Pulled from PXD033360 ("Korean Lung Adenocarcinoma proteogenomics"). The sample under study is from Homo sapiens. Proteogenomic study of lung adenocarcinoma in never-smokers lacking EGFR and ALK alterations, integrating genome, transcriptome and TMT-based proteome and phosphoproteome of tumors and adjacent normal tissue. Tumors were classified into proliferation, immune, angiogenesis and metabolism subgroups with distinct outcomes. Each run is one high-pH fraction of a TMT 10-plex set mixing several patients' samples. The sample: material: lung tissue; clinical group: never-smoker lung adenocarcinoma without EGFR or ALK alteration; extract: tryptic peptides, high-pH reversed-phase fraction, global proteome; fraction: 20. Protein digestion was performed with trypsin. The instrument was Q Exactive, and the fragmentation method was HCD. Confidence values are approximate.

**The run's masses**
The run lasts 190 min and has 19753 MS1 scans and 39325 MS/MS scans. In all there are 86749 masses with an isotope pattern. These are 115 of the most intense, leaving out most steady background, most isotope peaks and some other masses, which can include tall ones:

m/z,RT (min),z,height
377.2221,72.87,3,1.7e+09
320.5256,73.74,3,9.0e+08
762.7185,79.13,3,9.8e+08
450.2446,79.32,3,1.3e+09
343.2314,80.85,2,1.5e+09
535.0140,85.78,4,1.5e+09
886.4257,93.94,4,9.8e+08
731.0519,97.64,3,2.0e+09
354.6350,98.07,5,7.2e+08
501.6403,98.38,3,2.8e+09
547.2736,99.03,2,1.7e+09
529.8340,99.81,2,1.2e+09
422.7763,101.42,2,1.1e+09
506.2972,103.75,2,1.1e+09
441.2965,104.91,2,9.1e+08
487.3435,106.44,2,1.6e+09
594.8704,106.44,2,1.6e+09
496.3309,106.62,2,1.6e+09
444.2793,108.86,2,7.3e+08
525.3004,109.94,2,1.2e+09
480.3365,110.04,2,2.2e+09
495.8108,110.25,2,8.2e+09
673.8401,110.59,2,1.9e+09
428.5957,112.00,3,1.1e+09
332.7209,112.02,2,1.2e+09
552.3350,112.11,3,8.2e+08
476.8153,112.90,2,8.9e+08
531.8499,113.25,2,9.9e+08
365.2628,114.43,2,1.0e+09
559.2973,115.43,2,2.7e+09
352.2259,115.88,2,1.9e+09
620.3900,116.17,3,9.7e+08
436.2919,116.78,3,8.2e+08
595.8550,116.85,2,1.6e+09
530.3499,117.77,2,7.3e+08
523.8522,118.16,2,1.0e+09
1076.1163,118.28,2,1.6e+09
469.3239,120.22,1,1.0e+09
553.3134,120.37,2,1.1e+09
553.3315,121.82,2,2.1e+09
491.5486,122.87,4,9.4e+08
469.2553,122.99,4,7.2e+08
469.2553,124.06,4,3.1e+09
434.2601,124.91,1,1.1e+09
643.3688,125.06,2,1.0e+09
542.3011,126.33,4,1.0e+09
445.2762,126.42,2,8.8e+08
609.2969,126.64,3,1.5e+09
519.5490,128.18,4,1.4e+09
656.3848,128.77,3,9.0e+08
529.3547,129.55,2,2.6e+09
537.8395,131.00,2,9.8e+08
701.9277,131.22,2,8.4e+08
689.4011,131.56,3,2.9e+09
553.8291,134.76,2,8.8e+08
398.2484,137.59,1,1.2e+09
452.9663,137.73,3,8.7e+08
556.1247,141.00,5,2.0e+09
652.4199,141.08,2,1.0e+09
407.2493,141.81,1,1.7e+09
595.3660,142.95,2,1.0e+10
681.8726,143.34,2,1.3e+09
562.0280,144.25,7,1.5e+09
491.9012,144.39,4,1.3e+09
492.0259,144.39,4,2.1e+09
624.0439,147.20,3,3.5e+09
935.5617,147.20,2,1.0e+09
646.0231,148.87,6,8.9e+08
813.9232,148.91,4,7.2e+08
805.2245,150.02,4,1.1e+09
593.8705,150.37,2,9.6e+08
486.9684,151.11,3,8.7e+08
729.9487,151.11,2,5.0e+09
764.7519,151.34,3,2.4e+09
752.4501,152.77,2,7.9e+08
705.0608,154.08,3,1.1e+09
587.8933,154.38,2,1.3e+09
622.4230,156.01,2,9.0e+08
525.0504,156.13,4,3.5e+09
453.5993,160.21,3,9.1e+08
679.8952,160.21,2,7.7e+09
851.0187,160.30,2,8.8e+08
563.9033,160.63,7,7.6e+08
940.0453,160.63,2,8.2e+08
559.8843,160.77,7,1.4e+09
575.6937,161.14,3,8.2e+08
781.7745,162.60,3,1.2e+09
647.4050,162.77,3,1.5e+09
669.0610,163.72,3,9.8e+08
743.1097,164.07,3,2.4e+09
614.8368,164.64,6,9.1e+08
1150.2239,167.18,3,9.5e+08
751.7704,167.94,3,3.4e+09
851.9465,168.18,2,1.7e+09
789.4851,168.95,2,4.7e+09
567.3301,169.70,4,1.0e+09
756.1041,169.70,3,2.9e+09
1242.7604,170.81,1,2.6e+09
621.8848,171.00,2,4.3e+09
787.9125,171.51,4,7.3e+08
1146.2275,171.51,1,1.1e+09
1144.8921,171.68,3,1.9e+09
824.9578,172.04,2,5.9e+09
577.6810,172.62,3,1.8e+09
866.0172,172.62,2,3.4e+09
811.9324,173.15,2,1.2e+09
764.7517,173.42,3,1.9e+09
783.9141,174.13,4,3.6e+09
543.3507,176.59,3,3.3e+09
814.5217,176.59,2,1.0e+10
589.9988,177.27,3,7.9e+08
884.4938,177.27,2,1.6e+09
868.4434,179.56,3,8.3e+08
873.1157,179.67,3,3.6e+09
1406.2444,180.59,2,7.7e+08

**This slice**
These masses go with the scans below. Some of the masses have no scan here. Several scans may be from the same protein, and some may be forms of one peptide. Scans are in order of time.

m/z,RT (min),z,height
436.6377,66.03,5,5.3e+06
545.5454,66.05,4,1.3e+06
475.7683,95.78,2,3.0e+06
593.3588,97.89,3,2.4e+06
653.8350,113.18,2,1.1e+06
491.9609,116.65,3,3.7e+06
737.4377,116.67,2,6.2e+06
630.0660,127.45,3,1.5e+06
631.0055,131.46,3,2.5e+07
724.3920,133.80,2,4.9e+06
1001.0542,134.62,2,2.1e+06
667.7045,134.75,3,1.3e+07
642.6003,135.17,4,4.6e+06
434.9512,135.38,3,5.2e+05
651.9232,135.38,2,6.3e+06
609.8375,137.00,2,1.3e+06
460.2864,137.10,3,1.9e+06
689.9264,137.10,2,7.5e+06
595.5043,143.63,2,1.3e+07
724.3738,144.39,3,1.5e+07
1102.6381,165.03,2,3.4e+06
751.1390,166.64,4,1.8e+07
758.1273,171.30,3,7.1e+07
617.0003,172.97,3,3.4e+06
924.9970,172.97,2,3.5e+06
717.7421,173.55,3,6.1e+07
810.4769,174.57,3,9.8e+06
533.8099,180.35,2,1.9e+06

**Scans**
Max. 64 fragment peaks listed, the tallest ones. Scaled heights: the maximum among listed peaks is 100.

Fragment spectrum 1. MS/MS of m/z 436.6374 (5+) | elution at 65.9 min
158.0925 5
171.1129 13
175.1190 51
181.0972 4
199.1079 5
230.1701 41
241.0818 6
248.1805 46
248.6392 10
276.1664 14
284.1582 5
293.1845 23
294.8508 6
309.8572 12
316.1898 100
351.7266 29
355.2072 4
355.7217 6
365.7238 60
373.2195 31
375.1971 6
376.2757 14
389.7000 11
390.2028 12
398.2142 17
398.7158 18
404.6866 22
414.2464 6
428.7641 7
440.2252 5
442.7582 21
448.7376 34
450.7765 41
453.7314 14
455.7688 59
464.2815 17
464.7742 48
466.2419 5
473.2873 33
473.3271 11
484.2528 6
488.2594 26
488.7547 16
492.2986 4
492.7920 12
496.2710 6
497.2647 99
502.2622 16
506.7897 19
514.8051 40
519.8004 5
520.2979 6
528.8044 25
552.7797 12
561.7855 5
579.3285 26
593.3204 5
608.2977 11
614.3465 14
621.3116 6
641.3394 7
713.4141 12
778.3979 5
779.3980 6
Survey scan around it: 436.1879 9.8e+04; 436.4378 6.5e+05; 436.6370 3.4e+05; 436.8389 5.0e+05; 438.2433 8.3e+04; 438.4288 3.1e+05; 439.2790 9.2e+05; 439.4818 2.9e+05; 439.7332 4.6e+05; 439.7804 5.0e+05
Matched peaks: {"175.1190": "y(1) +R", "276.1664": "y(2) +T", "373.2195": "y(3) +P", "502.2622": "y(4) +E", "398.2142": "y(6)^2 +HR", "448.7376": "y(7)^2 +T", "497.2647": "y(8)^2 +P", "561.7855": "y(9)^2 +E", "316.1898": "b(4)^2", "365.7238": "b(5)^2 +V", "414.2464": "b(6)^2 +P", "464.7742": "b(7)^2 +T", "528.8044": "b(8)^2 +Q", "593.3204": "b(9)^2 +E", "158.0925": "y(1)-NH3", "355.2072": "y(3)-H2O", "484.2528": "y(4)-H2O", "641.3394": "y(5)-NH3", "778.3979": "y(6)-NH3", "389.7000": "y(6)-NH3^2", "440.2252": "y(7)-NH3^2", "488.2594": "y(8)-H2O^2", "488.7547": "y(8)-NH3^2", "552.7797": "y(9)-H2O^2", "614.3465": "b(4)-NH3", "713.4141": "b(5)-NH3", "455.7688": "b(7)-H2O^2", "519.8004": "b(8)-H2O^2", "171.1129": "PT-CO internal", "181.0972": "PT-H2O internal", "199.1079": "PT internal", "621.3116": "PTHRE internal", "230.1701": "cleaved tag", "390.2028": "y(6)-NH3^2+i", "398.7158": "y(6)^2+i", "520.2979": "b(8)-H2O^2+i", "779.3980": "y(6)-NH3+i"}
First choice: (tmt)-STGRVPTQEPTHREPTR selected as M+1 99%
Source protein: KN motif and ankyrin repeat domain-containing protein 2 (KANK2, Q63ZY3)

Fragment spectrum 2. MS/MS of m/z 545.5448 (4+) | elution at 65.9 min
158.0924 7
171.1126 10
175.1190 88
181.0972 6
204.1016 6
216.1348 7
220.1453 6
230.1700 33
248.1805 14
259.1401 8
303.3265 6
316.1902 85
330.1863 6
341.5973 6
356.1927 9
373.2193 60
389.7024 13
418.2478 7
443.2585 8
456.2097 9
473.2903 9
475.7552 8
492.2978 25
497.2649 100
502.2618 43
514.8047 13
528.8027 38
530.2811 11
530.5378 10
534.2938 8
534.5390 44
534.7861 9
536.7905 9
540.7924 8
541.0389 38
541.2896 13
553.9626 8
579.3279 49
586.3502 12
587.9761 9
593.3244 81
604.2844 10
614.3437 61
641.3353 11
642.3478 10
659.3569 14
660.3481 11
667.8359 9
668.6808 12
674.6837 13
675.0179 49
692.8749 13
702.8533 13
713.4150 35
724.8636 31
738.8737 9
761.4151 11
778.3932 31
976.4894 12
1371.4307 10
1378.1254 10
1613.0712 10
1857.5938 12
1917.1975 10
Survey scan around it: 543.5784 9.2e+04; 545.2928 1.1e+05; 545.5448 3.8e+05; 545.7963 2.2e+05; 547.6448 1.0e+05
Matched peaks: {"175.1190": "y(1) +R", "373.2193": "y(3) +PT", "502.2618": "y(4) +E", "497.2649": "y(8)^2", "724.8636": "y(12)^2", "418.2478": "b(2) +(tmt)-ST", "316.1902": "b(4)^2 +GR", "528.8027": "b(8)^2", "593.3244": "b(9)^2 +E", "668.6808": "b(16)^3", "158.0924": "y(1)-NH3", "259.1401": "y(2)-NH3", "356.1927": "y(3)-NH3", "641.3353": "y(5)-NH3", "778.3932": "y(6)-NH3", "389.7024": "y(6)-NH3^2", "976.4894": "y(8)-NH3", "614.3437": "b(4)-NH3", "713.4150": "b(5)-NH3", "540.7924": "prec-H2O^4", "541.0389": "prec-NH3^4", "456.2097": "PTQE internal", "230.1700": "cleaved tag", "541.2896": "prec-NH3^4+i"}
First choice: (tmt)-STGRVPTQEPTHREPTR selected as M+1 99%
Source protein: KN motif and ankyrin repeat domain-containing protein 2 (KANK2, Q63ZY3)

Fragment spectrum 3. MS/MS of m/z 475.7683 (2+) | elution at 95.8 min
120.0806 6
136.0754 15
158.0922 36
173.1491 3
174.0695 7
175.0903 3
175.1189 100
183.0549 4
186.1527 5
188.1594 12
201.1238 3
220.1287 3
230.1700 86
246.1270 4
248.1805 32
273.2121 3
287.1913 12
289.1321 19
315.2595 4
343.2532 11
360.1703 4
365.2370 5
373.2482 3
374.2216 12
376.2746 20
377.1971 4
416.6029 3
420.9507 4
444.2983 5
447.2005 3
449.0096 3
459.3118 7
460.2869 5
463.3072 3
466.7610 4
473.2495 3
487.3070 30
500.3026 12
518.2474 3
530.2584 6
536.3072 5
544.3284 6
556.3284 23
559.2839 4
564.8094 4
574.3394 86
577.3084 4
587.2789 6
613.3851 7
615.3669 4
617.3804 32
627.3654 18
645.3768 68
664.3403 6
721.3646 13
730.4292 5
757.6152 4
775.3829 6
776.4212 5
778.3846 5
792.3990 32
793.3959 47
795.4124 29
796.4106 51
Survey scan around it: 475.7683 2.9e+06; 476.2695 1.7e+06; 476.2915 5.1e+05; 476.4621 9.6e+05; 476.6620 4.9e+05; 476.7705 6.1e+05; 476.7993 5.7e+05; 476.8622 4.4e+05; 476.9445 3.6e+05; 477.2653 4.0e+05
Matched peaks: {"175.1189": "y(1) +R", "377.1971": "y(3) +AM", "577.3084": "y(5) +LS", "664.3403": "y(6) +S", "287.1913": "b(1) +(tmt)-G", "374.2216": "b(2) +S", "487.3070": "b(3) +L", "574.3394": "b(4) +S", "645.3768": "b(5) +A", "776.4212": "b(6) +M", "158.0922": "y(1)-NH3", "289.1321": "y(2)-NH3", "360.1703": "y(3)-NH3", "447.2005": "y(4)-NH3", "556.3284": "b(4)-H2O", "627.3654": "b(5)-H2O", "459.3118": "a(3)", "617.3804": "a(5)", "466.7610": "prec-H2O^2", "201.1238": "SL internal", "230.1700": "cleaved tag"}
First choice: (tmt)-GSLSAMR 99%
Source protein: Glutathione S-transferase kappa 1 (GSTK1, Q9Y2Q3)

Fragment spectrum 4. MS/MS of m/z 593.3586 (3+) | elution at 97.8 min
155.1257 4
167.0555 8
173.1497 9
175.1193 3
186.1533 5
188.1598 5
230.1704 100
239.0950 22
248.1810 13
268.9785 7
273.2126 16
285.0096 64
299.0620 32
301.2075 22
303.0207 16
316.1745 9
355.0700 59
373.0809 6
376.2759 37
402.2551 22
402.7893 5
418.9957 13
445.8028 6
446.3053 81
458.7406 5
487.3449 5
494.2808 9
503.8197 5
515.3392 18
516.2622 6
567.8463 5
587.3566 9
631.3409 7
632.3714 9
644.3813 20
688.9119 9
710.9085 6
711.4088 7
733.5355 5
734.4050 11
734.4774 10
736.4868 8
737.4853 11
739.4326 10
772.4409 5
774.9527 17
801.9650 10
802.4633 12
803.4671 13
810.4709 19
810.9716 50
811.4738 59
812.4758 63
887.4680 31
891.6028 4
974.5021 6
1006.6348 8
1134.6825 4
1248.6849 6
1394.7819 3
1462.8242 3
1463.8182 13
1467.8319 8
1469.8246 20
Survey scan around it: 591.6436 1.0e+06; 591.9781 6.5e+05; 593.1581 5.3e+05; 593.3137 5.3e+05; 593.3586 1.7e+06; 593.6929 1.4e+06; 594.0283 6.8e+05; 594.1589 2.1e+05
Matched peaks: {"376.2759": "y(1) +K(tmt)", "733.5355": "y(2) +K(tmt)", "402.7893": "y(3)^2 +A", "891.6028": "y(4) +S", "446.3053": "y(4)^2", "1006.6348": "y(5) +D", "503.8197": "y(5)^2", "1134.6825": "y(6) +Q", "567.8463": "y(6)^2", "632.3714": "y(7)^2 +E", "688.9119": "y(8)^2 +L", "739.4326": "y(9)^2 +T", "301.2075": "b(1) +(tmt)-A", "402.2551": "b(2) +T", "515.3392": "b(3) +L", "644.3813": "b(4) +E", "772.4409": "b(5) +Q", "887.4680": "b(6) +D", "974.5021": "b(7) +S", "273.2126": "a(1)", "487.3449": "a(3)", "587.3566": "prec-H2O^3", "230.1704": "cleaved tag"}
First choice: (tmt)-ATLEQDSAK(tmt)K(tmt) 99%
Source protein: Early endosome antigen 1 (EEA1, Q15075)

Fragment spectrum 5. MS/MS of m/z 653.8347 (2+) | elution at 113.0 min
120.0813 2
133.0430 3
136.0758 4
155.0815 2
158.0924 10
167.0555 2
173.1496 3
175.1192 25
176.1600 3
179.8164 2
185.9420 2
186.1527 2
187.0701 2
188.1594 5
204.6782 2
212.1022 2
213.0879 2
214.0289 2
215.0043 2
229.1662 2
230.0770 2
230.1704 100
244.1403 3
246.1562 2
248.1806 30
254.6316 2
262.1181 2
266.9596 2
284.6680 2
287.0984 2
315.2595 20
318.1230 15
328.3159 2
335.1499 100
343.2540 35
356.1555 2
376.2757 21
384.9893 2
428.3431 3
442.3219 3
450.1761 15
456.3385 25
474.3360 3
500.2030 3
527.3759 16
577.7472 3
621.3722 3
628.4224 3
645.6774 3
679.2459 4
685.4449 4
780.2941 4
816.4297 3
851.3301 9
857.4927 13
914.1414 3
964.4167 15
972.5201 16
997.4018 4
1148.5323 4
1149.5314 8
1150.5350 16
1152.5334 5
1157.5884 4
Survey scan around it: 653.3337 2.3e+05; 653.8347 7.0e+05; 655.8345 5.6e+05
Matched peaks: {"175.1192": "y(1) +R", "335.1499": "y(2) +C(cam)", "450.1761": "y(3) +D", "679.2459": "y(6) +GGD", "780.2941": "y(7) +T", "851.3301": "y(8) +A", "964.4167": "y(9) +L", "343.2540": "b(1) +(tmt)-L", "456.3385": "b(2) +L", "527.3759": "b(3) +A", "628.4224": "b(4) +T", "685.4449": "b(5) +G", "857.4927": "b(7) +GD", "972.5201": "b(8) +D", "158.0924": "y(1)-NH3", "318.1230": "y(2)-NH3", "315.2595": "a(1)", "428.3431": "a(2)", "230.0770": "GGD internal", "133.0430": "immonium C(cam)", "230.1704": "cleaved tag"}
First choice: (tmt)-LLATGGDDC(cam)R 99%
Source protein: Katanin p80 WD40 repeat-containing subunit B1 (KATNB1, Q9BVA0)

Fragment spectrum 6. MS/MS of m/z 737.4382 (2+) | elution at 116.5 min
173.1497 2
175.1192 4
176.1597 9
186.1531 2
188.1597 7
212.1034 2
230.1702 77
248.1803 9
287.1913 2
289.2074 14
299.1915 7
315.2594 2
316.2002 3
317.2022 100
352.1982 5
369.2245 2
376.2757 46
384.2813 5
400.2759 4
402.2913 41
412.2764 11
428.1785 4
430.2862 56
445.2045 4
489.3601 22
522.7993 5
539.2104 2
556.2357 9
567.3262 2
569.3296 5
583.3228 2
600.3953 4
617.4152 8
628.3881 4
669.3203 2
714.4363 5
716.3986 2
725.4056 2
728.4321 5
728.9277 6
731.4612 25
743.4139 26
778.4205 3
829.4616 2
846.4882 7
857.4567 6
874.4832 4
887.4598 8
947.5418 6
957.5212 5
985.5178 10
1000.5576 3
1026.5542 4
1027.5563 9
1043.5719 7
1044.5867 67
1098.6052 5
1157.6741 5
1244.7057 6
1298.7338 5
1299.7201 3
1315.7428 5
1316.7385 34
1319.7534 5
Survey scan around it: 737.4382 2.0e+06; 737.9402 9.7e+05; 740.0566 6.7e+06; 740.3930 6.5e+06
Matched peaks: {"376.2757": "y(1) +K(tmt)", "489.3601": "y(2) +I", "617.4152": "y(3) +Q", "731.4612": "y(4) +N", "846.4882": "y(5) +D", "947.5418": "y(6) +T", "1044.5867": "y(7) +P", "522.7993": "y(7)^2", "1157.6741": "y(8) +I", "317.2022": "b(1) +(tmt)-S", "430.2862": "b(2) +I", "628.3881": "b(4) +PT", "743.4139": "b(5) +D", "857.4567": "b(6) +N", "985.5178": "b(7) +Q", "1098.6052": "b(8) +I", "600.3953": "y(3)-NH3", "714.4363": "y(4)-NH3", "829.4616": "y(5)-NH3", "1027.5563": "y(7)-NH3", "412.2764": "b(2)-H2O", "725.4056": "b(5)-H2O", "289.2074": "a(1)", "402.2913": "a(2)", "957.5212": "a(7)", "728.4321": "prec-H2O^2", "728.9277": "prec-NH3^2", "428.1785": "PTDN internal", "556.2357": "PTDNQ internal", "669.3203": "PTDNQI internal", "230.1702": "cleaved tag"}
First choice: (tmt)-SIPTDNQIK(tmt) 99%
Source protein: NAD(P)H dehydrogenase [quinone] 1 (NQO1, P15559)

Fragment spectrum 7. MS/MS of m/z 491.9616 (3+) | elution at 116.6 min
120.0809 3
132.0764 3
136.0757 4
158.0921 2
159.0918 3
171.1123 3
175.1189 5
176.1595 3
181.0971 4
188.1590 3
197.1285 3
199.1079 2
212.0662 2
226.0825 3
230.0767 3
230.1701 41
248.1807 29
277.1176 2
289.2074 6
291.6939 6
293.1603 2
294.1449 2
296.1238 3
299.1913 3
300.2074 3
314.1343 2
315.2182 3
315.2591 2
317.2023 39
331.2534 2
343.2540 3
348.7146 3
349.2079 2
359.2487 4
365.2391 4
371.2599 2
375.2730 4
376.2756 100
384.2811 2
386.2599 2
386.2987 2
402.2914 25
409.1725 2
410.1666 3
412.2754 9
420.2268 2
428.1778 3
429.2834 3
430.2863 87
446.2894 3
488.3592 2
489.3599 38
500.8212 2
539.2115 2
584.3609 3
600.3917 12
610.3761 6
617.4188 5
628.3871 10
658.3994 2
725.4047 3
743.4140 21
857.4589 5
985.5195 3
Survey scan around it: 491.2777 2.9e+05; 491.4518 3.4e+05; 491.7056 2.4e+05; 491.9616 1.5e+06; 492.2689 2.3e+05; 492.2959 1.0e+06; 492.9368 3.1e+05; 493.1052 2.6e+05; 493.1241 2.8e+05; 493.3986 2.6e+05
The same neutral mass as scan 6, at another charge and at about the same time. The peaks in common include that scan's b(2), b(4), b(5), b(6), b(7), y(1), y(2) and y(3).
Matched peaks: {"376.2756": "y(1) +K(tmt)", "489.3599": "y(2) +I", "617.4188": "y(3) +Q", "317.2023": "b(1) +(tmt)-S", "430.2863": "b(2) +I", "628.3871": "b(4) +PT", "743.4140": "b(5) +D", "857.4589": "b(6) +N", "985.5195": "b(7) +Q", "359.2487": "y(1)-NH3", "600.3917": "y(3)-NH3", "412.2754": "b(2)-H2O", "610.3761": "b(4)-H2O", "725.4047": "b(5)-H2O", "289.2074": "a(1)", "402.2914": "a(2)", "171.1123": "PT-CO internal", "181.0971": "PT-H2O internal", "199.1079": "PT internal", "230.0767": "DN internal", "296.1238": "PTD-H2O internal", "314.1343": "PTD internal", "428.1778": "PTDN internal", "230.1701": "cleaved tag"}
First choice: (tmt)-SIPTDNQIK(tmt) 99%
Source protein: NAD(P)H dehydrogenase [quinone] 1 (NQO1, P15559)

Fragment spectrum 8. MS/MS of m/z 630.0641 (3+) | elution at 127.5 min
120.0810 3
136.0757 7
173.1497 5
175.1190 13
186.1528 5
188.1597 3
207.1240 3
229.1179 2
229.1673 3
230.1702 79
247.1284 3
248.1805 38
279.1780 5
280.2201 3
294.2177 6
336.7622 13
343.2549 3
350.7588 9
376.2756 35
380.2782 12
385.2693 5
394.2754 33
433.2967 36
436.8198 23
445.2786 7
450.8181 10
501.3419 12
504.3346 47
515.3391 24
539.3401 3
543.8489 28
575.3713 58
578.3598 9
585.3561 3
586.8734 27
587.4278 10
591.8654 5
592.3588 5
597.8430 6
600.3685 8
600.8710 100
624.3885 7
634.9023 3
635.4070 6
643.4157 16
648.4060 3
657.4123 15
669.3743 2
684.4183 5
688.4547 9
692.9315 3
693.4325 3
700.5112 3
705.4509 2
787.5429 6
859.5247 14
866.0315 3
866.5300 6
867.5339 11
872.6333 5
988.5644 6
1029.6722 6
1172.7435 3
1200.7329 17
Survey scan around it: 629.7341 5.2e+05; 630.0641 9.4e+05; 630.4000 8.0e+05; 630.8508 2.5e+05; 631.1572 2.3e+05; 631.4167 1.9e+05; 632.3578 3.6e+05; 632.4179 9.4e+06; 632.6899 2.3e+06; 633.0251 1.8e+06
Matched peaks: {"376.2756": "y(1) +K(tmt)", "433.2967": "y(2) +G", "504.3346": "y(3) +A", "575.3713": "y(4) +A", "688.4547": "y(5) +I", "859.5247": "y(7) +GN", "988.5644": "y(8) +E", "587.4278": "b(1) +(tmt)-K(tmt)", "294.2177": "b(1)^2", "700.5112": "b(2) +I", "350.7588": "b(2)^2", "787.5429": "b(3) +S", "394.2754": "b(3)^2", "450.8181": "b(4)^2 +I", "1029.6722": "b(5) +E", "515.3391": "b(5)^2", "543.8489": "b(6)^2 +G", "1200.7329": "b(7) +N", "600.8710": "b(7)^2", "657.4123": "b(8)^2 +I", "692.9315": "b(9)^2 +A", "385.2693": "b(3)-H2O^2", "591.8654": "b(7)-H2O^2", "592.3588": "b(7)-NH3^2", "648.4060": "b(8)-H2O^2", "684.4183": "b(9)-NH3^2", "1172.7435": "a(7)", "624.3885": "prec-NH3^3", "230.1702": "cleaved tag", "693.4325": "b(9)^2+i"}
First choice: (tmt)-K(tmt)ISIEGNIAAGK(tmt) 99%
Source protein: Deoxycytidine kinase (DCK, P27707)

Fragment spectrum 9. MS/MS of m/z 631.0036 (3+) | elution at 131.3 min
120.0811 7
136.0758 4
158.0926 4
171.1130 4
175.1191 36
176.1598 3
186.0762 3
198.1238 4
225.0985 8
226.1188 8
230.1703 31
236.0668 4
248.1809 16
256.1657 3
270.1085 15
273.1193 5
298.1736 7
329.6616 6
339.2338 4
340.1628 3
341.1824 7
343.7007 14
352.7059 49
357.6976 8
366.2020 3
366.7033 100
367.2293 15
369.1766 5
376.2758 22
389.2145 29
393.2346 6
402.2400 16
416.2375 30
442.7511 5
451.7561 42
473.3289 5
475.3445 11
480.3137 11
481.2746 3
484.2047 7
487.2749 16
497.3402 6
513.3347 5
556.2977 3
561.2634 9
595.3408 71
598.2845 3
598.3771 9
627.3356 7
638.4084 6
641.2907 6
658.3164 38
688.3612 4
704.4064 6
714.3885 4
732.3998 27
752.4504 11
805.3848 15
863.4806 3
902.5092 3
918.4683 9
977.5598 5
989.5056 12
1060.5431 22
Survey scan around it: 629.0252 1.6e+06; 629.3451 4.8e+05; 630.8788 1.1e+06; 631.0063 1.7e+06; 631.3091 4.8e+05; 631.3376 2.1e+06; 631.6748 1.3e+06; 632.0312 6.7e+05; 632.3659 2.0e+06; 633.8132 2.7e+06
Matched peaks: {"175.1191": "y(1) +R", "389.2145": "y(3) +VD", "561.2634": "y(5) +GD", "658.3164": "y(6) +P", "329.6616": "y(6)^2", "805.3848": "y(7) +F", "918.4683": "y(8) +L", "989.5056": "y(9) +A", "1060.5431": "y(10) +A", "367.2293": "b(1) +(tmt)-H", "480.3137": "b(2) +L", "595.3408": "b(3) +D", "298.1736": "b(3)^2", "732.3998": "b(4) +H", "366.7033": "b(4)^2", "416.2375": "b(5)^2 +V", "902.5092": "b(6) +A", "451.7561": "b(6)^2", "487.2749": "b(7)^2 +A", "158.0926": "y(1)-NH3", "273.1193": "y(2)-NH3", "641.2907": "y(6)-NH3", "714.3885": "b(4)-H2O", "357.6976": "b(4)-H2O^2", "442.7511": "b(6)-H2O^2", "339.2338": "a(1)", "704.4064": "a(4)", "171.1130": "VA internal", "256.1657": "AAL internal", "270.1085": "PGD internal", "369.1766": "PGDV internal", "484.2047": "PGDVD internal", "120.0811": "immonium F", "230.1703": "cleaved tag"}
First choice: (tmt)-HLDHVAALFPGDVDR 99%
Source protein: Glycogen phosphorylase, brain form (PYGB, P11216)

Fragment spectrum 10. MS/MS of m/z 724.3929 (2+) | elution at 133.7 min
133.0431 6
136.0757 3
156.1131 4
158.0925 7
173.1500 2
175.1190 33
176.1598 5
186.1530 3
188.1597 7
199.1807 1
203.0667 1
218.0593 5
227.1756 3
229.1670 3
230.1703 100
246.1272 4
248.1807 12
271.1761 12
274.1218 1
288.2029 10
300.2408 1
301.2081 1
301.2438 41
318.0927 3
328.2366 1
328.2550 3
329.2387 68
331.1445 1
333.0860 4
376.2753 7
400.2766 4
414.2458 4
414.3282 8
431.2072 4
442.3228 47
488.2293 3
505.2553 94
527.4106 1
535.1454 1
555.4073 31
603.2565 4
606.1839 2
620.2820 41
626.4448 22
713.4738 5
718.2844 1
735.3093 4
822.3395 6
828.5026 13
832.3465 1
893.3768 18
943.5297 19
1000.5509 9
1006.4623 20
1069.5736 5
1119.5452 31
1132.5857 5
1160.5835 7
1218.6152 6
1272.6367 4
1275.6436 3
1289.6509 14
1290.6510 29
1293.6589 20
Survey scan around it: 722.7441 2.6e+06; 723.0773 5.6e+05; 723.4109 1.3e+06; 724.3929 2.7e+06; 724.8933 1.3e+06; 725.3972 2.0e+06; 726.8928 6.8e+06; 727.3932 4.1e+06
Matched peaks: {"175.1190": "y(1) +R", "288.2029": "y(2) +I", "505.2553": "y(4) +GC(cam)", "620.2820": "y(5) +D", "735.3093": "y(6) +D", "822.3395": "y(7) +S", "893.3768": "y(8) +A", "1006.4623": "y(9) +L", "1119.5452": "y(10) +I", "329.2387": "b(1) +(tmt)-V", "442.3228": "b(2) +I", "555.4073": "b(3) +L", "626.4448": "b(4) +A", "713.4738": "b(5) +S", "828.5026": "b(6) +D", "943.5297": "b(7) +D", "1000.5509": "b(8) +G", "1160.5835": "b(9) +C(cam)", "158.0925": "y(1)-NH3", "271.1761": "y(2)-NH3", "431.2072": "y(3)-NH3", "488.2293": "y(4)-NH3", "603.2565": "y(5)-NH3", "718.2844": "y(6)-NH3", "301.2438": "a(1)", "414.3282": "a(2)", "527.4106": "a(3)", "1132.5857": "a(9)", "199.1807": "IL-CO internal", "203.0667": "SD internal", "218.0593": "GC(cam) internal", "227.1756": "IL internal", "246.1272": "C(cam)I-CO internal", "274.1218": "C(cam)I internal", "318.0927": "SDD internal", "331.1445": "GC(cam)I internal", "333.0860": "DGC(cam) internal", "133.0431": "immonium C(cam)", "230.1703": "cleaved tag"}
First choice: (tmt)-VILASDDGC(cam)IR 99%
Source protein: WD repeat-containing protein 11 (WDR11, Q9BZH6)

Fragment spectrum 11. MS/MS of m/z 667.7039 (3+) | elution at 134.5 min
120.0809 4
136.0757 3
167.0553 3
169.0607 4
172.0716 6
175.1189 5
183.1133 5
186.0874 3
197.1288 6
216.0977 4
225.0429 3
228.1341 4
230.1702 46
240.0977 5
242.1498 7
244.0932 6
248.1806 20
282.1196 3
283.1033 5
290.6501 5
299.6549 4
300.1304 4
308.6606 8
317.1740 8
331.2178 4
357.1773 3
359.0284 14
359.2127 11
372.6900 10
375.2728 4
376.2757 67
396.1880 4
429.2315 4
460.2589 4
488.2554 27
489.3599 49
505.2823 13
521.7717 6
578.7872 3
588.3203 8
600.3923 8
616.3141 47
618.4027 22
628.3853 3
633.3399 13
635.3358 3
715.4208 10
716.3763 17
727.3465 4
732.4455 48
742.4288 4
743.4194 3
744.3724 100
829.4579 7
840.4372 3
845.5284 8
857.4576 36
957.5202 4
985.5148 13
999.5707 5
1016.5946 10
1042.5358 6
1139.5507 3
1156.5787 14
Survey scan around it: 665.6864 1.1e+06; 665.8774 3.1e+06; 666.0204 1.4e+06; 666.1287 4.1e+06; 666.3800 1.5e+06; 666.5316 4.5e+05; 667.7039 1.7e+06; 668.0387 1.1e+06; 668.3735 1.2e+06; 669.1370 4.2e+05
Matched peaks: {"376.2757": "y(1) +K(tmt)", "489.3599": "y(2) +L", "618.4027": "y(3) +E", "732.4455": "y(4) +N", "845.5284": "y(5) +I", "1016.5946": "y(7) +GN", "359.2127": "b(1) +(tmt)-E", "488.2554": "b(2) +E", "616.3141": "b(3) +Q", "744.3724": "b(4) +Q", "857.4576": "b(5) +L", "985.5148": "b(6) +Q", "1042.5358": "b(7) +G", "1156.5787": "b(8) +N", "600.3923": "y(3)-H2O", "715.4208": "y(4)-NH3", "999.5707": "y(7)-NH3", "727.3465": "b(4)-NH3", "840.4372": "b(5)-NH3", "1139.5507": "b(8)-NH3", "331.2178": "a(1)", "460.2589": "a(2)", "588.3203": "a(3)", "716.3763": "a(4)", "829.4579": "a(5)", "957.5202": "a(6)", "172.0716": "GN internal", "186.0874": "QG internal", "216.0977": "NE-CO internal", "228.1341": "NI internal", "242.1498": "QL internal", "244.0932": "NE internal", "300.1304": "QGN internal", "357.1773": "INE internal", "230.1702": "cleaved tag"}
First choice: (tmt)-EEQQLQGNINELK(tmt) 99%
Source protein: Early endosome antigen 1 (EEA1, Q15075)

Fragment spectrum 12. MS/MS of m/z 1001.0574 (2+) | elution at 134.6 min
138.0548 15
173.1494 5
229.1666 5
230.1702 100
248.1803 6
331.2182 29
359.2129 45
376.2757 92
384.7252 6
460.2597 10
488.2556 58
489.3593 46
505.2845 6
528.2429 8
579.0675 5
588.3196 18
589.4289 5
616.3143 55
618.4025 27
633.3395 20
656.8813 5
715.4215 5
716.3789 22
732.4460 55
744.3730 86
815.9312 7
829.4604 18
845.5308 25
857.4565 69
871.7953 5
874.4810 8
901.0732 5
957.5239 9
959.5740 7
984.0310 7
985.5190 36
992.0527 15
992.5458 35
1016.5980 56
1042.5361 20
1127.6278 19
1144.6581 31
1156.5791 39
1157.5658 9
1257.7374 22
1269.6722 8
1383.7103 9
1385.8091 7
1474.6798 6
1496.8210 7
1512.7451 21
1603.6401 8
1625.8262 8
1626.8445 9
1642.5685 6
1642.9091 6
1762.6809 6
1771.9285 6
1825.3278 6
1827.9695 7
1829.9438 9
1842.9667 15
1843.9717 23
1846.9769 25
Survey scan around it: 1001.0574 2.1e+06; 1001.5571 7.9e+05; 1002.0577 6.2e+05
Same neutral mass as scan 11, at another charge and at about the same time. Shared peaks include scan 11's b(7), b(8), y(1), y(2), y(3), y(4), y(5) and y(7).
Matched peaks: {"376.2757": "y(1) +K(tmt)", "489.3593": "y(2) +L", "618.4025": "y(3) +E", "732.4460": "y(4) +N", "845.5308": "y(5) +I", "959.5740": "y(6) +N", "1016.5980": "y(7) +G", "1144.6581": "y(8) +Q", "1257.7374": "y(9) +L", "1642.9091": "y(12) +EQQ", "359.2129": "b(1) +(tmt)-E", "488.2556": "b(2) +E", "616.3143": "b(3) +Q", "744.3730": "b(4) +Q", "857.4565": "b(5) +L", "985.5190": "b(6) +Q", "1042.5361": "b(7) +G", "1156.5791": "b(8) +N", "1269.6722": "b(9) +I", "1383.7103": "b(10) +N", "1512.7451": "b(11) +E", "1625.8262": "b(12) +L", "715.4215": "y(4)-NH3", "1127.6278": "y(8)-NH3", "1496.8210": "y(11)-NH3", "331.2182": "a(1)", "460.2597": "a(2)", "588.3196": "a(3)", "716.3789": "a(4)", "829.4604": "a(5)", "957.5239": "a(6)", "992.0527": "prec-H2O^2", "992.5458": "prec-NH3^2", "230.1702": "cleaved tag"}
First choice: (tmt)-EEQQLQGNINELK(tmt) 99%
Source protein: Early endosome antigen 1 (EEA1, Q15075)

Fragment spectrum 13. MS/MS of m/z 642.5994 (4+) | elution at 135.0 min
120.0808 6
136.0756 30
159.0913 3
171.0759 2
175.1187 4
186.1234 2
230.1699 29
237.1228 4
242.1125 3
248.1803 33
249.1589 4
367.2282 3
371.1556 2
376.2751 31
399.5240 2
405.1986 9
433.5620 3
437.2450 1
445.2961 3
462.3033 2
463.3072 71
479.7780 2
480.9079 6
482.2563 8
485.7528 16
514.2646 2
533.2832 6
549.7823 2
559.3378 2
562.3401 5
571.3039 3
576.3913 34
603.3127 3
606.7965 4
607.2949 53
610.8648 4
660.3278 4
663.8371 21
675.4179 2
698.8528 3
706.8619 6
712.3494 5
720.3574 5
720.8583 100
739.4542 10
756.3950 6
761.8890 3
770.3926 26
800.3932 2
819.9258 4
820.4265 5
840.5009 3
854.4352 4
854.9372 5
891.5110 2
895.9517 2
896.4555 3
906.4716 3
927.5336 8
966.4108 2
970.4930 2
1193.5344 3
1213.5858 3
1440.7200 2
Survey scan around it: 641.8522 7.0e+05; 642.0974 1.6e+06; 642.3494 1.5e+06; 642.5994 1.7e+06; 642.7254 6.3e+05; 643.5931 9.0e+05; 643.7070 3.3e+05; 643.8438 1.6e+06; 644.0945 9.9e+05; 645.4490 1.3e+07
Matched peaks: no assignments
First choice: no peptide assigned

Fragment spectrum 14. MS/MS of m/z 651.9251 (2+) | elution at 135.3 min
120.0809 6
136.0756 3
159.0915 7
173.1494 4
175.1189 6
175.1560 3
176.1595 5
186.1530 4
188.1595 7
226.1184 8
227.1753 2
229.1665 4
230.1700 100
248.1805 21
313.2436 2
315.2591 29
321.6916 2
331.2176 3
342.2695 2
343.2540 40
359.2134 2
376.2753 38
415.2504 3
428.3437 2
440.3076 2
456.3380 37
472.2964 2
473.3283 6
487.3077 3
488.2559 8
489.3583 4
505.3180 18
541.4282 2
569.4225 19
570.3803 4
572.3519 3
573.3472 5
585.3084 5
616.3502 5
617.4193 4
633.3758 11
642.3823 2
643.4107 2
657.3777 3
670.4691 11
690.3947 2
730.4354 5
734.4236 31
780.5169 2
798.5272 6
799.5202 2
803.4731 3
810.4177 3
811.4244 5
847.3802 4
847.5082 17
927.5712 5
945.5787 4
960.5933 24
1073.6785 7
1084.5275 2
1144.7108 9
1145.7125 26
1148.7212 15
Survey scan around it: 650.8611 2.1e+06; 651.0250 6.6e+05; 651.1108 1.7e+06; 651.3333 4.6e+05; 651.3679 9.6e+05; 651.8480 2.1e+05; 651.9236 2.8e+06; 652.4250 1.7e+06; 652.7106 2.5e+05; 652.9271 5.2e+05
Matched peaks: {"376.2753": "y(1) +K(tmt)", "505.3180": "y(2) +E", "633.3758": "y(3) +Q", "734.4236": "y(4) +T", "847.5082": "y(5) +I", "960.5933": "y(6) +L", "343.2540": "b(1) +(tmt)-I", "456.3380": "b(2) +L", "569.4225": "b(3) +I", "670.4691": "b(4) +T", "798.5272": "b(5) +Q", "927.5712": "b(6) +E", "487.3077": "y(2)-H2O", "616.3502": "y(3)-NH3", "415.2504": "y(5)-H2O^2", "780.5169": "b(5)-H2O", "315.2591": "a(1)", "428.3437": "a(2)", "541.4282": "a(3)", "643.4107": "prec-NH3^2", "227.1753": "LI internal", "230.1700": "cleaved tag"}
First choice: (tmt)-ILITQEK(tmt) 99%
Source protein: WD repeat-containing protein 11 (WDR11, Q9BZH6)

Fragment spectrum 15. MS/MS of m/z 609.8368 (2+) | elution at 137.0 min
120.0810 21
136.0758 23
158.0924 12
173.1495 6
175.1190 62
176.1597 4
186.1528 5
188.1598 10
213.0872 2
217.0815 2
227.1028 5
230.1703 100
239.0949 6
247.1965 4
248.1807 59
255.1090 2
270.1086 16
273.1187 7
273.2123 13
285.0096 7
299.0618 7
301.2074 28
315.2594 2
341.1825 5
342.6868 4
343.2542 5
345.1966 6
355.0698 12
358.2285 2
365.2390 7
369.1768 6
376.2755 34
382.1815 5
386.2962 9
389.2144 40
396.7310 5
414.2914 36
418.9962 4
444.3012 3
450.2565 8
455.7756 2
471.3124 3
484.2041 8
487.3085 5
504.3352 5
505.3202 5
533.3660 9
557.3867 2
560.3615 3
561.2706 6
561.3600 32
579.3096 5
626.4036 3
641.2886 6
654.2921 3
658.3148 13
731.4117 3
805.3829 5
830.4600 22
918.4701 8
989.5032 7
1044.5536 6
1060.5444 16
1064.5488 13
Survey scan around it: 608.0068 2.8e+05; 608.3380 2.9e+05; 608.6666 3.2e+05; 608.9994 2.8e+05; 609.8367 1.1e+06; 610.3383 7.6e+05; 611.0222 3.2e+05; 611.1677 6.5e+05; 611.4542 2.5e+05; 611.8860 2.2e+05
Relative to scan 9, the neutral mass is about 672.33 Da lighter. Shared peaks include that scan's y(1), y(3), y(6), y(7) and y(8).
Matched peaks: {"175.1190": "y(1) +R", "389.2144": "y(3) +VD", "658.3148": "y(6) +PGD", "805.3829": "y(7) +F", "918.4701": "y(8) +L", "301.2074": "b(1) +(tmt)-A", "414.2914": "b(2) +L", "561.3600": "b(3) +F", "830.4600": "b(6) +PGD", "1044.5536": "b(8) +VD", "158.0924": "y(1)-NH3", "273.1187": "y(2)-NH3", "641.2886": "y(6)-NH3", "273.2123": "a(1)", "386.2962": "a(2)", "533.3660": "a(3)", "270.1086": "PGD internal", "369.1768": "PGDV internal", "484.2041": "PGDVD internal", "120.0810": "immonium F", "230.1703": "cleaved tag"}
First choice: (tmt)-ALFPGDVDR 99%
Source protein: Glycogen phosphorylase, brain form (PYGB, P11216)

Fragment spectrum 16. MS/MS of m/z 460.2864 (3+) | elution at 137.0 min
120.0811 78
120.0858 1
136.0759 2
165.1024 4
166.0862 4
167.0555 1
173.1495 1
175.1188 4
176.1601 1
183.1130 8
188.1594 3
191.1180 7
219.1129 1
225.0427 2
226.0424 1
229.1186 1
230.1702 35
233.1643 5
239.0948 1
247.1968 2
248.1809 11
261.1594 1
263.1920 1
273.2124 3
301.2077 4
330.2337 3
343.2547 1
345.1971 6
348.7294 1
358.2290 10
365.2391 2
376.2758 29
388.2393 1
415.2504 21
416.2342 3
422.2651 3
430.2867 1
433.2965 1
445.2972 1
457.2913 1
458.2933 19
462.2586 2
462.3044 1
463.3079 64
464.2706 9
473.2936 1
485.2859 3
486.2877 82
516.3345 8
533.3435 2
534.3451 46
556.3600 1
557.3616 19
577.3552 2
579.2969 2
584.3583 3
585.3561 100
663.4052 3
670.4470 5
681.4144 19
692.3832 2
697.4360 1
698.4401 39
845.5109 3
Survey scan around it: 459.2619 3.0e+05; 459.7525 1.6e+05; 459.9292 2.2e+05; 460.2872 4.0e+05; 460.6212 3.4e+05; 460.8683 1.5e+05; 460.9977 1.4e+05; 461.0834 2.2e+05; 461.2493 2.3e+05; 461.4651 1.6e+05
Matched peaks: {"376.2758": "y(1) +K(tmt)", "463.3079": "y(2) +S", "534.3451": "y(3) +A", "681.4144": "y(4) +F", "358.2290": "b(1) +(tmt)-Q", "415.2504": "b(2) +G", "486.2877": "b(3) +A", "585.3561": "b(4) +V", "698.4401": "b(5) +L", "845.5109": "b(6) +F", "445.2972": "y(2)-H2O", "516.3345": "y(3)-H2O", "663.4052": "y(4)-H2O", "330.2337": "a(1)", "458.2933": "a(3)", "557.3616": "a(4)", "670.4470": "a(5)", "191.1180": "FA-CO internal", "219.1129": "FA internal", "233.1643": "LF-CO internal", "261.1594": "LF internal", "120.0811": "immonium F", "230.1702": "cleaved tag"}
First choice: (tmt)-QGAVLFASK(tmt) 99%
Source protein: WD repeat-containing protein 11 (WDR11, Q9BZH6)

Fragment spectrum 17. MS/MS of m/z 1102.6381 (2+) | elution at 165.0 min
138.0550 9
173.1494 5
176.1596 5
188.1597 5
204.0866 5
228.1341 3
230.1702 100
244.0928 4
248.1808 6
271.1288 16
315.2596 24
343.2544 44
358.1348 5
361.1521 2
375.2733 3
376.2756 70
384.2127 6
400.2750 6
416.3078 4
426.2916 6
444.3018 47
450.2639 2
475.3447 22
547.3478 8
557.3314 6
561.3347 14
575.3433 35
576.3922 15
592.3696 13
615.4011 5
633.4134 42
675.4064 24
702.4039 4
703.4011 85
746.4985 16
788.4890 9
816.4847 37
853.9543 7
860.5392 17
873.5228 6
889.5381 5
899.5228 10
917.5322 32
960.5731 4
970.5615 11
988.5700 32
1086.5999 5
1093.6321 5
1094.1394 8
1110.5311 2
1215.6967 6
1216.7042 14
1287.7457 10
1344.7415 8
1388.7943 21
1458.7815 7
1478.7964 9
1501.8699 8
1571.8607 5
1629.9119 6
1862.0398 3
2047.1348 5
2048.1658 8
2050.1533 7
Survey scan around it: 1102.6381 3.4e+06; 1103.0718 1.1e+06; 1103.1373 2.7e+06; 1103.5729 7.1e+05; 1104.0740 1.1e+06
Matched peaks: {"376.2756": "y(1) +K(tmt)", "475.3447": "y(2) +V", "576.3922": "y(3) +T", "633.4134": "y(4) +G", "746.4985": "y(5) +L", "860.5392": "y(6) +N", "1216.7042": "y(9) +LNE", "1287.7457": "y(10) +A", "1388.7943": "y(11) +T", "1501.8699": "y(12) +I", "1862.0398": "y(15) +TMQ", "343.2544": "b(1) +(tmt)-L", "444.3018": "b(2) +T", "575.3433": "b(3) +M", "703.4011": "b(4) +Q", "816.4847": "b(5) +I", "917.5322": "b(6) +T", "988.5700": "b(7) +A", "1215.6967": "b(9) +LN", "1344.7415": "b(10) +E", "1458.7815": "b(11) +N", "1571.8607": "b(12) +L", "615.4011": "y(4)-H2O", "1086.5999": "y(8)-NH3", "426.2916": "b(2)-H2O", "557.3314": "b(3)-H2O", "899.5228": "b(6)-H2O", "970.5615": "b(7)-H2O", "315.2596": "a(1)", "416.3078": "a(2)", "547.3478": "a(3)", "675.4064": "a(4)", "788.4890": "a(5)", "889.5381": "a(6)", "960.5731": "a(7)", "1093.6321": "prec-H2O^2", "228.1341": "LN internal", "244.0928": "NE internal", "358.1348": "NEN internal", "361.1521": "TMQ internal", "230.1702": "cleaved tag", "1094.1394": "prec-H2O^2+i"}
First choice: (tmt)-LTMQITALNENLGTVK(tmt) 99%
Source protein: Early endosome antigen 1 (EEA1, Q15075)

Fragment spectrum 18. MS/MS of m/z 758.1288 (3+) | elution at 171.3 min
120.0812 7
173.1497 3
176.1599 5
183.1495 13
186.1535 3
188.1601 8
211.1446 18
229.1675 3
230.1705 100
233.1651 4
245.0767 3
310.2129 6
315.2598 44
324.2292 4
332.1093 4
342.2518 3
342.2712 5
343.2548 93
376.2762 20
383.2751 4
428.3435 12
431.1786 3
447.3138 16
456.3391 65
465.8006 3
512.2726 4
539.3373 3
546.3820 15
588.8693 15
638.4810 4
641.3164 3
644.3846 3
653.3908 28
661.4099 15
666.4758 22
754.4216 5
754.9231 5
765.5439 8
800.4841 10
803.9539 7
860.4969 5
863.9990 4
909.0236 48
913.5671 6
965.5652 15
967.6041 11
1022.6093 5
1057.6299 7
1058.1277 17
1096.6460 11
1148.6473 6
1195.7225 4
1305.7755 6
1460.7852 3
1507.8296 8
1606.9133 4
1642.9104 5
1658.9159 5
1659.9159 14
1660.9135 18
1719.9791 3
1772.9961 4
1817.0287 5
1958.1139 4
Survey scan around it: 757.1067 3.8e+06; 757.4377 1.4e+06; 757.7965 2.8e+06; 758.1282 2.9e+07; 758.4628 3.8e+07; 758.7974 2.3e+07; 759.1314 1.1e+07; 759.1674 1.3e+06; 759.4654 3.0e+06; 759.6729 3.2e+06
Matched peaks: {"376.2762": "y(1) +K(tmt)", "447.3138": "y(2) +A", "546.3820": "y(3) +V", "661.4099": "y(4) +D", "465.8006": "y(6)^2 +IR", "539.3373": "y(7)^2 +F", "588.8693": "y(8)^2 +V", "1305.7755": "y(9) +E", "653.3908": "y(9)^2", "1507.8296": "y(11) +SD", "754.4216": "y(11)^2", "1606.9133": "y(12) +V", "803.9539": "y(12)^2", "1719.9791": "y(13) +L", "860.4969": "y(13)^2", "1817.0287": "y(14) +P", "909.0236": "y(14)^2", "965.5652": "y(15)^2 +L", "343.2548": "b(1) +(tmt)-L", "456.3391": "b(2) +L", "666.4758": "b(4) +PL", "765.5439": "b(5) +V", "967.6041": "b(7) +SD", "1096.6460": "b(8) +E", "1195.7225": "b(9) +V", "863.9990": "b(13)^2", "644.3846": "y(4)-NH3", "800.4841": "y(5)-NH3", "913.5671": "y(6)-NH3", "315.2598": "a(1)", "428.3435": "a(2)", "638.4810": "a(4)", "183.1495": "LP-CO internal", "211.1446": "LP internal", "245.0767": "DE internal", "310.2129": "PLV internal", "324.2292": "LPL internal", "332.1093": "SDE internal", "431.1786": "VSDE internal", "512.2726": "PLVSD internal", "641.3164": "PLVSDE internal", "120.0812": "immonium F", "230.1705": "cleaved tag", "754.9231": "y(11)^2+i"}
First choice: (tmt)-LLPLVSDEVFIRDVAK(tmt) 99%
Source protein: Glycogen phosphorylase, brain form (PYGB, P11216)

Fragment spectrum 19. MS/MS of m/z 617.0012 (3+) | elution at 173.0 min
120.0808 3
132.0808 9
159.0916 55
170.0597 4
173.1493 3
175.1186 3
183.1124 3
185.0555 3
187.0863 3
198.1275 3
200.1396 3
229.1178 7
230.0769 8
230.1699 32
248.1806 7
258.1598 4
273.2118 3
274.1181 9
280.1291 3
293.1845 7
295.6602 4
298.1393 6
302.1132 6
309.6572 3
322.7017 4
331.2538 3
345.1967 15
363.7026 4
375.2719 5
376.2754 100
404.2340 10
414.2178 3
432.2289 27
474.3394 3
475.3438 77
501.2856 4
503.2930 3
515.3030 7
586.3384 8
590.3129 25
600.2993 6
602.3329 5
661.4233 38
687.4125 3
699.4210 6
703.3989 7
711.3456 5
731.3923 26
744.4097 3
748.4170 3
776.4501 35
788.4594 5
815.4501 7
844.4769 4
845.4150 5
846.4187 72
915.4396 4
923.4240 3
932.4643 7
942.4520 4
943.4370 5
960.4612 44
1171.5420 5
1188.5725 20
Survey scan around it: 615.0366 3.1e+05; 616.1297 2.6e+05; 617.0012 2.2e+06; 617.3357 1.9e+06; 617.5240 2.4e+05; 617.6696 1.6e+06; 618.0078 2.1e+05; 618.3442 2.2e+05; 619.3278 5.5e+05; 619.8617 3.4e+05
Matched peaks: {"376.2754": "y(1) +K(tmt)", "475.3438": "y(2) +V", "661.4233": "y(3) +W", "776.4501": "y(4) +D", "345.1967": "b(1) +(tmt)-D", "432.2289": "b(2) +S", "731.3923": "b(4) +WL", "846.4187": "b(5) +D", "960.4612": "b(6) +N", "1188.5725": "b(8) +ID", "322.7017": "y(3)-NH3^2", "414.2178": "b(2)-H2O", "600.2993": "b(3)-H2O", "942.4520": "b(6)-H2O", "943.4370": "b(6)-NH3", "1171.5420": "b(8)-NH3", "404.2340": "a(2)", "590.3129": "a(3)", "703.3989": "a(4)", "932.4643": "a(6)", "229.1178": "LD internal", "230.0769": "DN internal", "274.1181": "SW internal", "302.1132": "DW internal", "159.0916": "immonium W", "230.1699": "cleaved tag"}
First choice: (tmt)-DSWLDNIDWVK(tmt) 99%
Source protein: CD2 antigen cytoplasmic tail-binding protein 2 (CD2BP2, O95400)

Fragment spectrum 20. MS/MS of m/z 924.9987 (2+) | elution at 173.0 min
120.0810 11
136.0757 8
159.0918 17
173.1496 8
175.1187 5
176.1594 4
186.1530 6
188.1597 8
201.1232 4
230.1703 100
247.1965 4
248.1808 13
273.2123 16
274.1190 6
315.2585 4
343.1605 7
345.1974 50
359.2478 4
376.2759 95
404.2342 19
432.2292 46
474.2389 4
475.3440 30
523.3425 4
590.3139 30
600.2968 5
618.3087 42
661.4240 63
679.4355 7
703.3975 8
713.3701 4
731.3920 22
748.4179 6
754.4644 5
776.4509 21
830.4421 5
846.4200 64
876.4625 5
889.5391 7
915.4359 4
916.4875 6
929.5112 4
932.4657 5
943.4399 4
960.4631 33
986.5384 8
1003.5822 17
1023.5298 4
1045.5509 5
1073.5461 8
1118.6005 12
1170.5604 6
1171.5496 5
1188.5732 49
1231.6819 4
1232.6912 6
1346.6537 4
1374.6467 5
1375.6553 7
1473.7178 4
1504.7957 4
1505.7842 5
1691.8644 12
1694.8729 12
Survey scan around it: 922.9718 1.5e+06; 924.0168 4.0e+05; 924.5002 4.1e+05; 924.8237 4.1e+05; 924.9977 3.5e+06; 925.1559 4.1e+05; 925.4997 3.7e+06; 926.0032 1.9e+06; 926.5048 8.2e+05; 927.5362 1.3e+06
Same neutral mass as scan 19, in a different charge state and at about the same time. Shared peaks include that scan's b(4), b(5), b(6), b(8), y(1), y(2), y(3) and y(4).
Matched peaks: {"376.2759": "y(1) +K(tmt)", "475.3440": "y(2) +V", "661.4240": "y(3) +W", "776.4509": "y(4) +D", "889.5391": "y(5) +I", "1003.5822": "y(6) +N", "1118.6005": "y(7) +D", "1231.6819": "y(8) +L", "1504.7957": "y(10) +SW", "345.1974": "b(1) +(tmt)-D", "432.2292": "b(2) +S", "618.3087": "b(3) +W", "731.3920": "b(4) +L", "846.4200": "b(5) +D", "960.4631": "b(6) +N", "1073.5461": "b(7) +I", "1188.5732": "b(8) +D", "1374.6467": "b(9) +W", "1473.7178": "b(10) +V", "359.2478": "y(1)-NH3", "600.2968": "b(3)-H2O", "943.4399": "b(6)-NH3", "1170.5604": "b(8)-H2O", "1171.5496": "b(8)-NH3", "404.2342": "a(2)", "590.3139": "a(3)", "703.3975": "a(4)", "932.4657": "a(6)", "1045.5509": "a(7)", "1346.6537": "a(9)", "916.4875": "prec-NH3^2", "274.1190": "SW internal", "343.1605": "LDN internal", "159.0918": "immonium W", "230.1703": "cleaved tag", "1232.6912": "y(8)+i", "1375.6553": "b(9)+i"}
First choice: (tmt)-DSWLDNIDWVK(tmt) 99%
Source protein: CD2 antigen cytoplasmic tail-binding protein 2 (CD2BP2, O95400)
Likely co-fragmented peptide: (tmt)-EDVGTVVGIDLGTTYSC(cam)VGVFK(tmt)/3 at m/z 925.49, with b(2) 474.2389, y(2) 523.3425, y(4) 679.4355, b(6) 830.4421, b(7) 929.5112, b(8) 986.5384

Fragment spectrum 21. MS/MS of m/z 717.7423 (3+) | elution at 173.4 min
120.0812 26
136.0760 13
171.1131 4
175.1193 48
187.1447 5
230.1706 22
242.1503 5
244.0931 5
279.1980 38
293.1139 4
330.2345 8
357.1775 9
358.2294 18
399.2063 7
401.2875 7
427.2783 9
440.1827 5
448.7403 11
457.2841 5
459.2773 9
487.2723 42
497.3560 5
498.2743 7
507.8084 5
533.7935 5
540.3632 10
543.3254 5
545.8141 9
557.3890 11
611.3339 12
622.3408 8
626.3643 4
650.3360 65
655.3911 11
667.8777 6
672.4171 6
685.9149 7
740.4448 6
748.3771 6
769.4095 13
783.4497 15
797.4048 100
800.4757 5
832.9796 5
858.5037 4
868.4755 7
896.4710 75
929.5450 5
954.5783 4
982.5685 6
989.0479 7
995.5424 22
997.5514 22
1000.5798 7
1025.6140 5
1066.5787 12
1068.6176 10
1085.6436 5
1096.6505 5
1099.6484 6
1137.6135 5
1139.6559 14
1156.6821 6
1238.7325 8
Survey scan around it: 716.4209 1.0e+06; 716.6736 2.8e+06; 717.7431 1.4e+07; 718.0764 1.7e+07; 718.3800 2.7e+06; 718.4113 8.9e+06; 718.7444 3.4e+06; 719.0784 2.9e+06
Matched peaks: {"175.1193": "y(1) +R", "557.3890": "y(4) +IIR", "279.1980": "y(4)^2", "672.4171": "y(5) +D", "800.4757": "y(6) +Q", "457.2841": "y(7)^2 +L", "507.8084": "y(8)^2 +T", "1085.6436": "y(9) +A", "543.3254": "y(9)^2", "1156.6821": "y(10) +A", "832.9796": "y(14)^2", "358.2294": "b(1) +(tmt)-Q", "487.2723": "b(2) +E", "650.3360": "b(3) +Y", "797.4048": "b(4) +F", "896.4710": "b(5) +V", "995.5424": "b(6) +V", "1066.5787": "b(7) +A", "1137.6135": "b(8) +A", "989.0479": "b(15)^2", "427.2783": "y(3)-NH3", "540.3632": "y(4)-NH3", "655.3911": "y(5)-NH3", "783.4497": "y(6)-NH3", "1068.6176": "y(9)-NH3", "1139.6559": "y(10)-NH3", "1238.7325": "y(11)-NH3", "330.2345": "a(1)", "459.2773": "a(2)", "622.3408": "a(3)", "769.4095": "a(4)", "868.4755": "a(5)", "171.1131": "VA internal", "242.1503": "LQ internal", "244.0931": "QD internal", "293.1139": "EY internal", "357.1775": "LQD internal", "440.1827": "EYF internal", "120.0812": "immonium F", "136.0760": "immonium Y", "230.1706": "cleaved tag"}
First choice: (tmt)-QEYFVVAATLQDIIRR 99%
Source protein: Glycogen phosphorylase, brain form (PYGB, P11216) (or a close relative)

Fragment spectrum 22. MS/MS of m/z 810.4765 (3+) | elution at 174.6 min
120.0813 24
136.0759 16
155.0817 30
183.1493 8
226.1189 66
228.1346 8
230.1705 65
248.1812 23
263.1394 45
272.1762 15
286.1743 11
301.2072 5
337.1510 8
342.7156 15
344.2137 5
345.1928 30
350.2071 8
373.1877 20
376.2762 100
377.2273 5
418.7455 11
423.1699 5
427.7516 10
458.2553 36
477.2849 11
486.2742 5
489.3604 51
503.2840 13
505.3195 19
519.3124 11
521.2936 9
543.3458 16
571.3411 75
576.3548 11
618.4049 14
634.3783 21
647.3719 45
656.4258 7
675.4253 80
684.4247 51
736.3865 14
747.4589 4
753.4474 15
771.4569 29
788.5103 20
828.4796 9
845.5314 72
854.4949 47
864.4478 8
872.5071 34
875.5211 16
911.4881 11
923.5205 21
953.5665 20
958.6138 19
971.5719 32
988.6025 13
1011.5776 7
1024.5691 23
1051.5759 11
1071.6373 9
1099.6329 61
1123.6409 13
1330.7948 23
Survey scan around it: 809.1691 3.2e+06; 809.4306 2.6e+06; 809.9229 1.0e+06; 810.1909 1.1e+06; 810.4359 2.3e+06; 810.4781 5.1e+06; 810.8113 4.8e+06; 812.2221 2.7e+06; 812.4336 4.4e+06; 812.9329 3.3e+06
Matched peaks: {"376.2762": "y(1) +K(tmt)", "489.3604": "y(2) +L", "618.4049": "y(3) +E", "675.4253": "y(4) +G", "788.5103": "y(5) +L", "845.5314": "y(6) +G", "958.6138": "y(7) +L", "1330.7948": "y(11)", "344.2137": "b(1) +(tmt)-N", "458.2553": "b(2) +N", "571.3411": "b(3) +I", "684.4247": "b(4) +I", "771.4569": "b(5) +S", "872.5071": "b(6) +T", "971.5719": "b(7) +V", "1099.6329": "b(8) +Q", "753.4474": "b(5)-H2O", "854.4949": "b(6)-H2O", "953.5665": "b(7)-H2O", "543.3458": "a(3)", "656.4258": "a(4)", "1071.6373": "a(8)", "155.0817": "PG internal", "226.1189": "QP internal", "228.1346": "NI internal", "373.1877": "PGAF internal", "486.2742": "PGAFL internal", "120.0813": "immonium F", "230.1705": "cleaved tag"}
First choice: (tmt)-NNIISTVQPGAFLGLGELK(tmt) 99%
Source protein: Adhesion G protein-coupled receptor A2 (ADGRA2, Q96PE1)

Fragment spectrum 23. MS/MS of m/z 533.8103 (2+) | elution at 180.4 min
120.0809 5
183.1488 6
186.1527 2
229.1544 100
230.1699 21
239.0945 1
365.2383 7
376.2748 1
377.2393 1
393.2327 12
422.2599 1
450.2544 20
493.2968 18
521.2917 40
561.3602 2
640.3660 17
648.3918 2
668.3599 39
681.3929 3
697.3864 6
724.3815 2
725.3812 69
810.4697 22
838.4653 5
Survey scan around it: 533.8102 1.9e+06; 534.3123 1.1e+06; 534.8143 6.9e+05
Matched peaks: {"229.1544": "y(2) +PI", "393.2327": "b(1) +(tmt)-Y", "450.2544": "b(2) +G", "521.2917": "b(3) +A", "668.3599": "b(4) +F", "725.3812": "b(5) +G", "838.4653": "b(6) +L", "365.2383": "a(1)", "422.2599": "a(2)", "493.2968": "a(3)", "640.3660": "a(4)", "697.3864": "a(5)", "810.4697": "a(6)", "120.0809": "immonium F", "230.1699": "cleaved tag"}
First choice: (tmt)-YGAFGLPI 99%
Source protein: Glutathione S-transferase kappa 1 (GSTK1, Q9Y2Q3)

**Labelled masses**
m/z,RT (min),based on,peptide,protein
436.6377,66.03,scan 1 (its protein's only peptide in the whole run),(tmt)-STGRVPTQEPTHREPTR selected as M+1,KANK2 (rests on one peptide)
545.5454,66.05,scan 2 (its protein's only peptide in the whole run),(tmt)-STGRVPTQEPTHREPTR selected as M+1,KANK2 (rests on one peptide)
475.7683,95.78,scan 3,(tmt)-GSLSAMR,GSTK1
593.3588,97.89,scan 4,(tmt)-ATLEQDSAK(tmt)K(tmt),EEA1
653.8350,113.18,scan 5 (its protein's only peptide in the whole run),(tmt)-LLATGGDDC(cam)R,KATNB1 (rests on one peptide)
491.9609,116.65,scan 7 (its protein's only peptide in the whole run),(tmt)-SIPTDNQIK(tmt),NQO1 (rests on one peptide)
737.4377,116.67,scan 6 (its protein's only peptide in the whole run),(tmt)-SIPTDNQIK(tmt),NQO1 (rests on one peptide)
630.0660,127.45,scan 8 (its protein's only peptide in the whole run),(tmt)-K(tmt)ISIEGNIAAGK(tmt),DCK (rests on one peptide)
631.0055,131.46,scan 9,(tmt)-HLDHVAALFPGDVDR,PYGB
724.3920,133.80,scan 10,(tmt)-VILASDDGC(cam)IR,WDR11
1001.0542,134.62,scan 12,(tmt)-EEQQLQGNINELK(tmt),EEA1
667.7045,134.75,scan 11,(tmt)-EEQQLQGNINELK(tmt),EEA1
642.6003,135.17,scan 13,unassigned,-
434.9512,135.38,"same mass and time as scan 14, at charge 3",(tmt)-ILITQEK(tmt),WDR11
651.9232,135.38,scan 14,(tmt)-ILITQEK(tmt),WDR11
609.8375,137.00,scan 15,(tmt)-ALFPGDVDR,PYGB
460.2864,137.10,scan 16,(tmt)-QGAVLFASK(tmt),WDR11
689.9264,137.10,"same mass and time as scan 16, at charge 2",(tmt)-QGAVLFASK(tmt),WDR11
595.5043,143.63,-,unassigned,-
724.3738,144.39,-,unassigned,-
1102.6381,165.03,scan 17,(tmt)-LTMQITALNENLGTVK(tmt),EEA1
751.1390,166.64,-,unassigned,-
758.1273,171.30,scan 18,(tmt)-LLPLVSDEVFIRDVAK(tmt),PYGB
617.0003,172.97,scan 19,(tmt)-DSWLDNIDWVK(tmt),CD2BP2
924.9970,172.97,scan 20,(tmt)-DSWLDNIDWVK(tmt),CD2BP2
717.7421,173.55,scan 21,(tmt)-QEYFVVAATLQDIIRR,PYGB (or a close relative)
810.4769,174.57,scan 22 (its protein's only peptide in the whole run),(tmt)-NNIISTVQPGAFLGLGELK(tmt),ADGRA2 (rests on one peptide)
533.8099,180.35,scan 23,(tmt)-YGAFGLPI,GSTK1

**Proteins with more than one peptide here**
- Scans 3 and 23: 2 peptides of Glutathione S-transferase kappa 1 (GSTK1, Q9Y2Q3). These scans cover residues 95-101 and 178-185 of its 226 residues.
- Scans 4, 11, 12 and 17: 3 peptides of Early endosome antigen 1 (EEA1, Q15075). These scans cover residues 953-965, 1085-1094 and 1239-1254 of its 1411 residues.
- Scans 9, 15, 18 and 21: 4 peptides of Glycogen phosphorylase, brain form (PYGB, P11216). These scans cover residues 296-311, 411-425 and 522-537 of its 843 residues. 1 of the peptides could also come from a close relative.
- Scans 10, 14 and 16: 3 peptides of WD repeat-containing protein 11 (WDR11, Q9BZH6). These scans cover residues 230-236, 809-819 and 1194-1202 of its 1224 residues.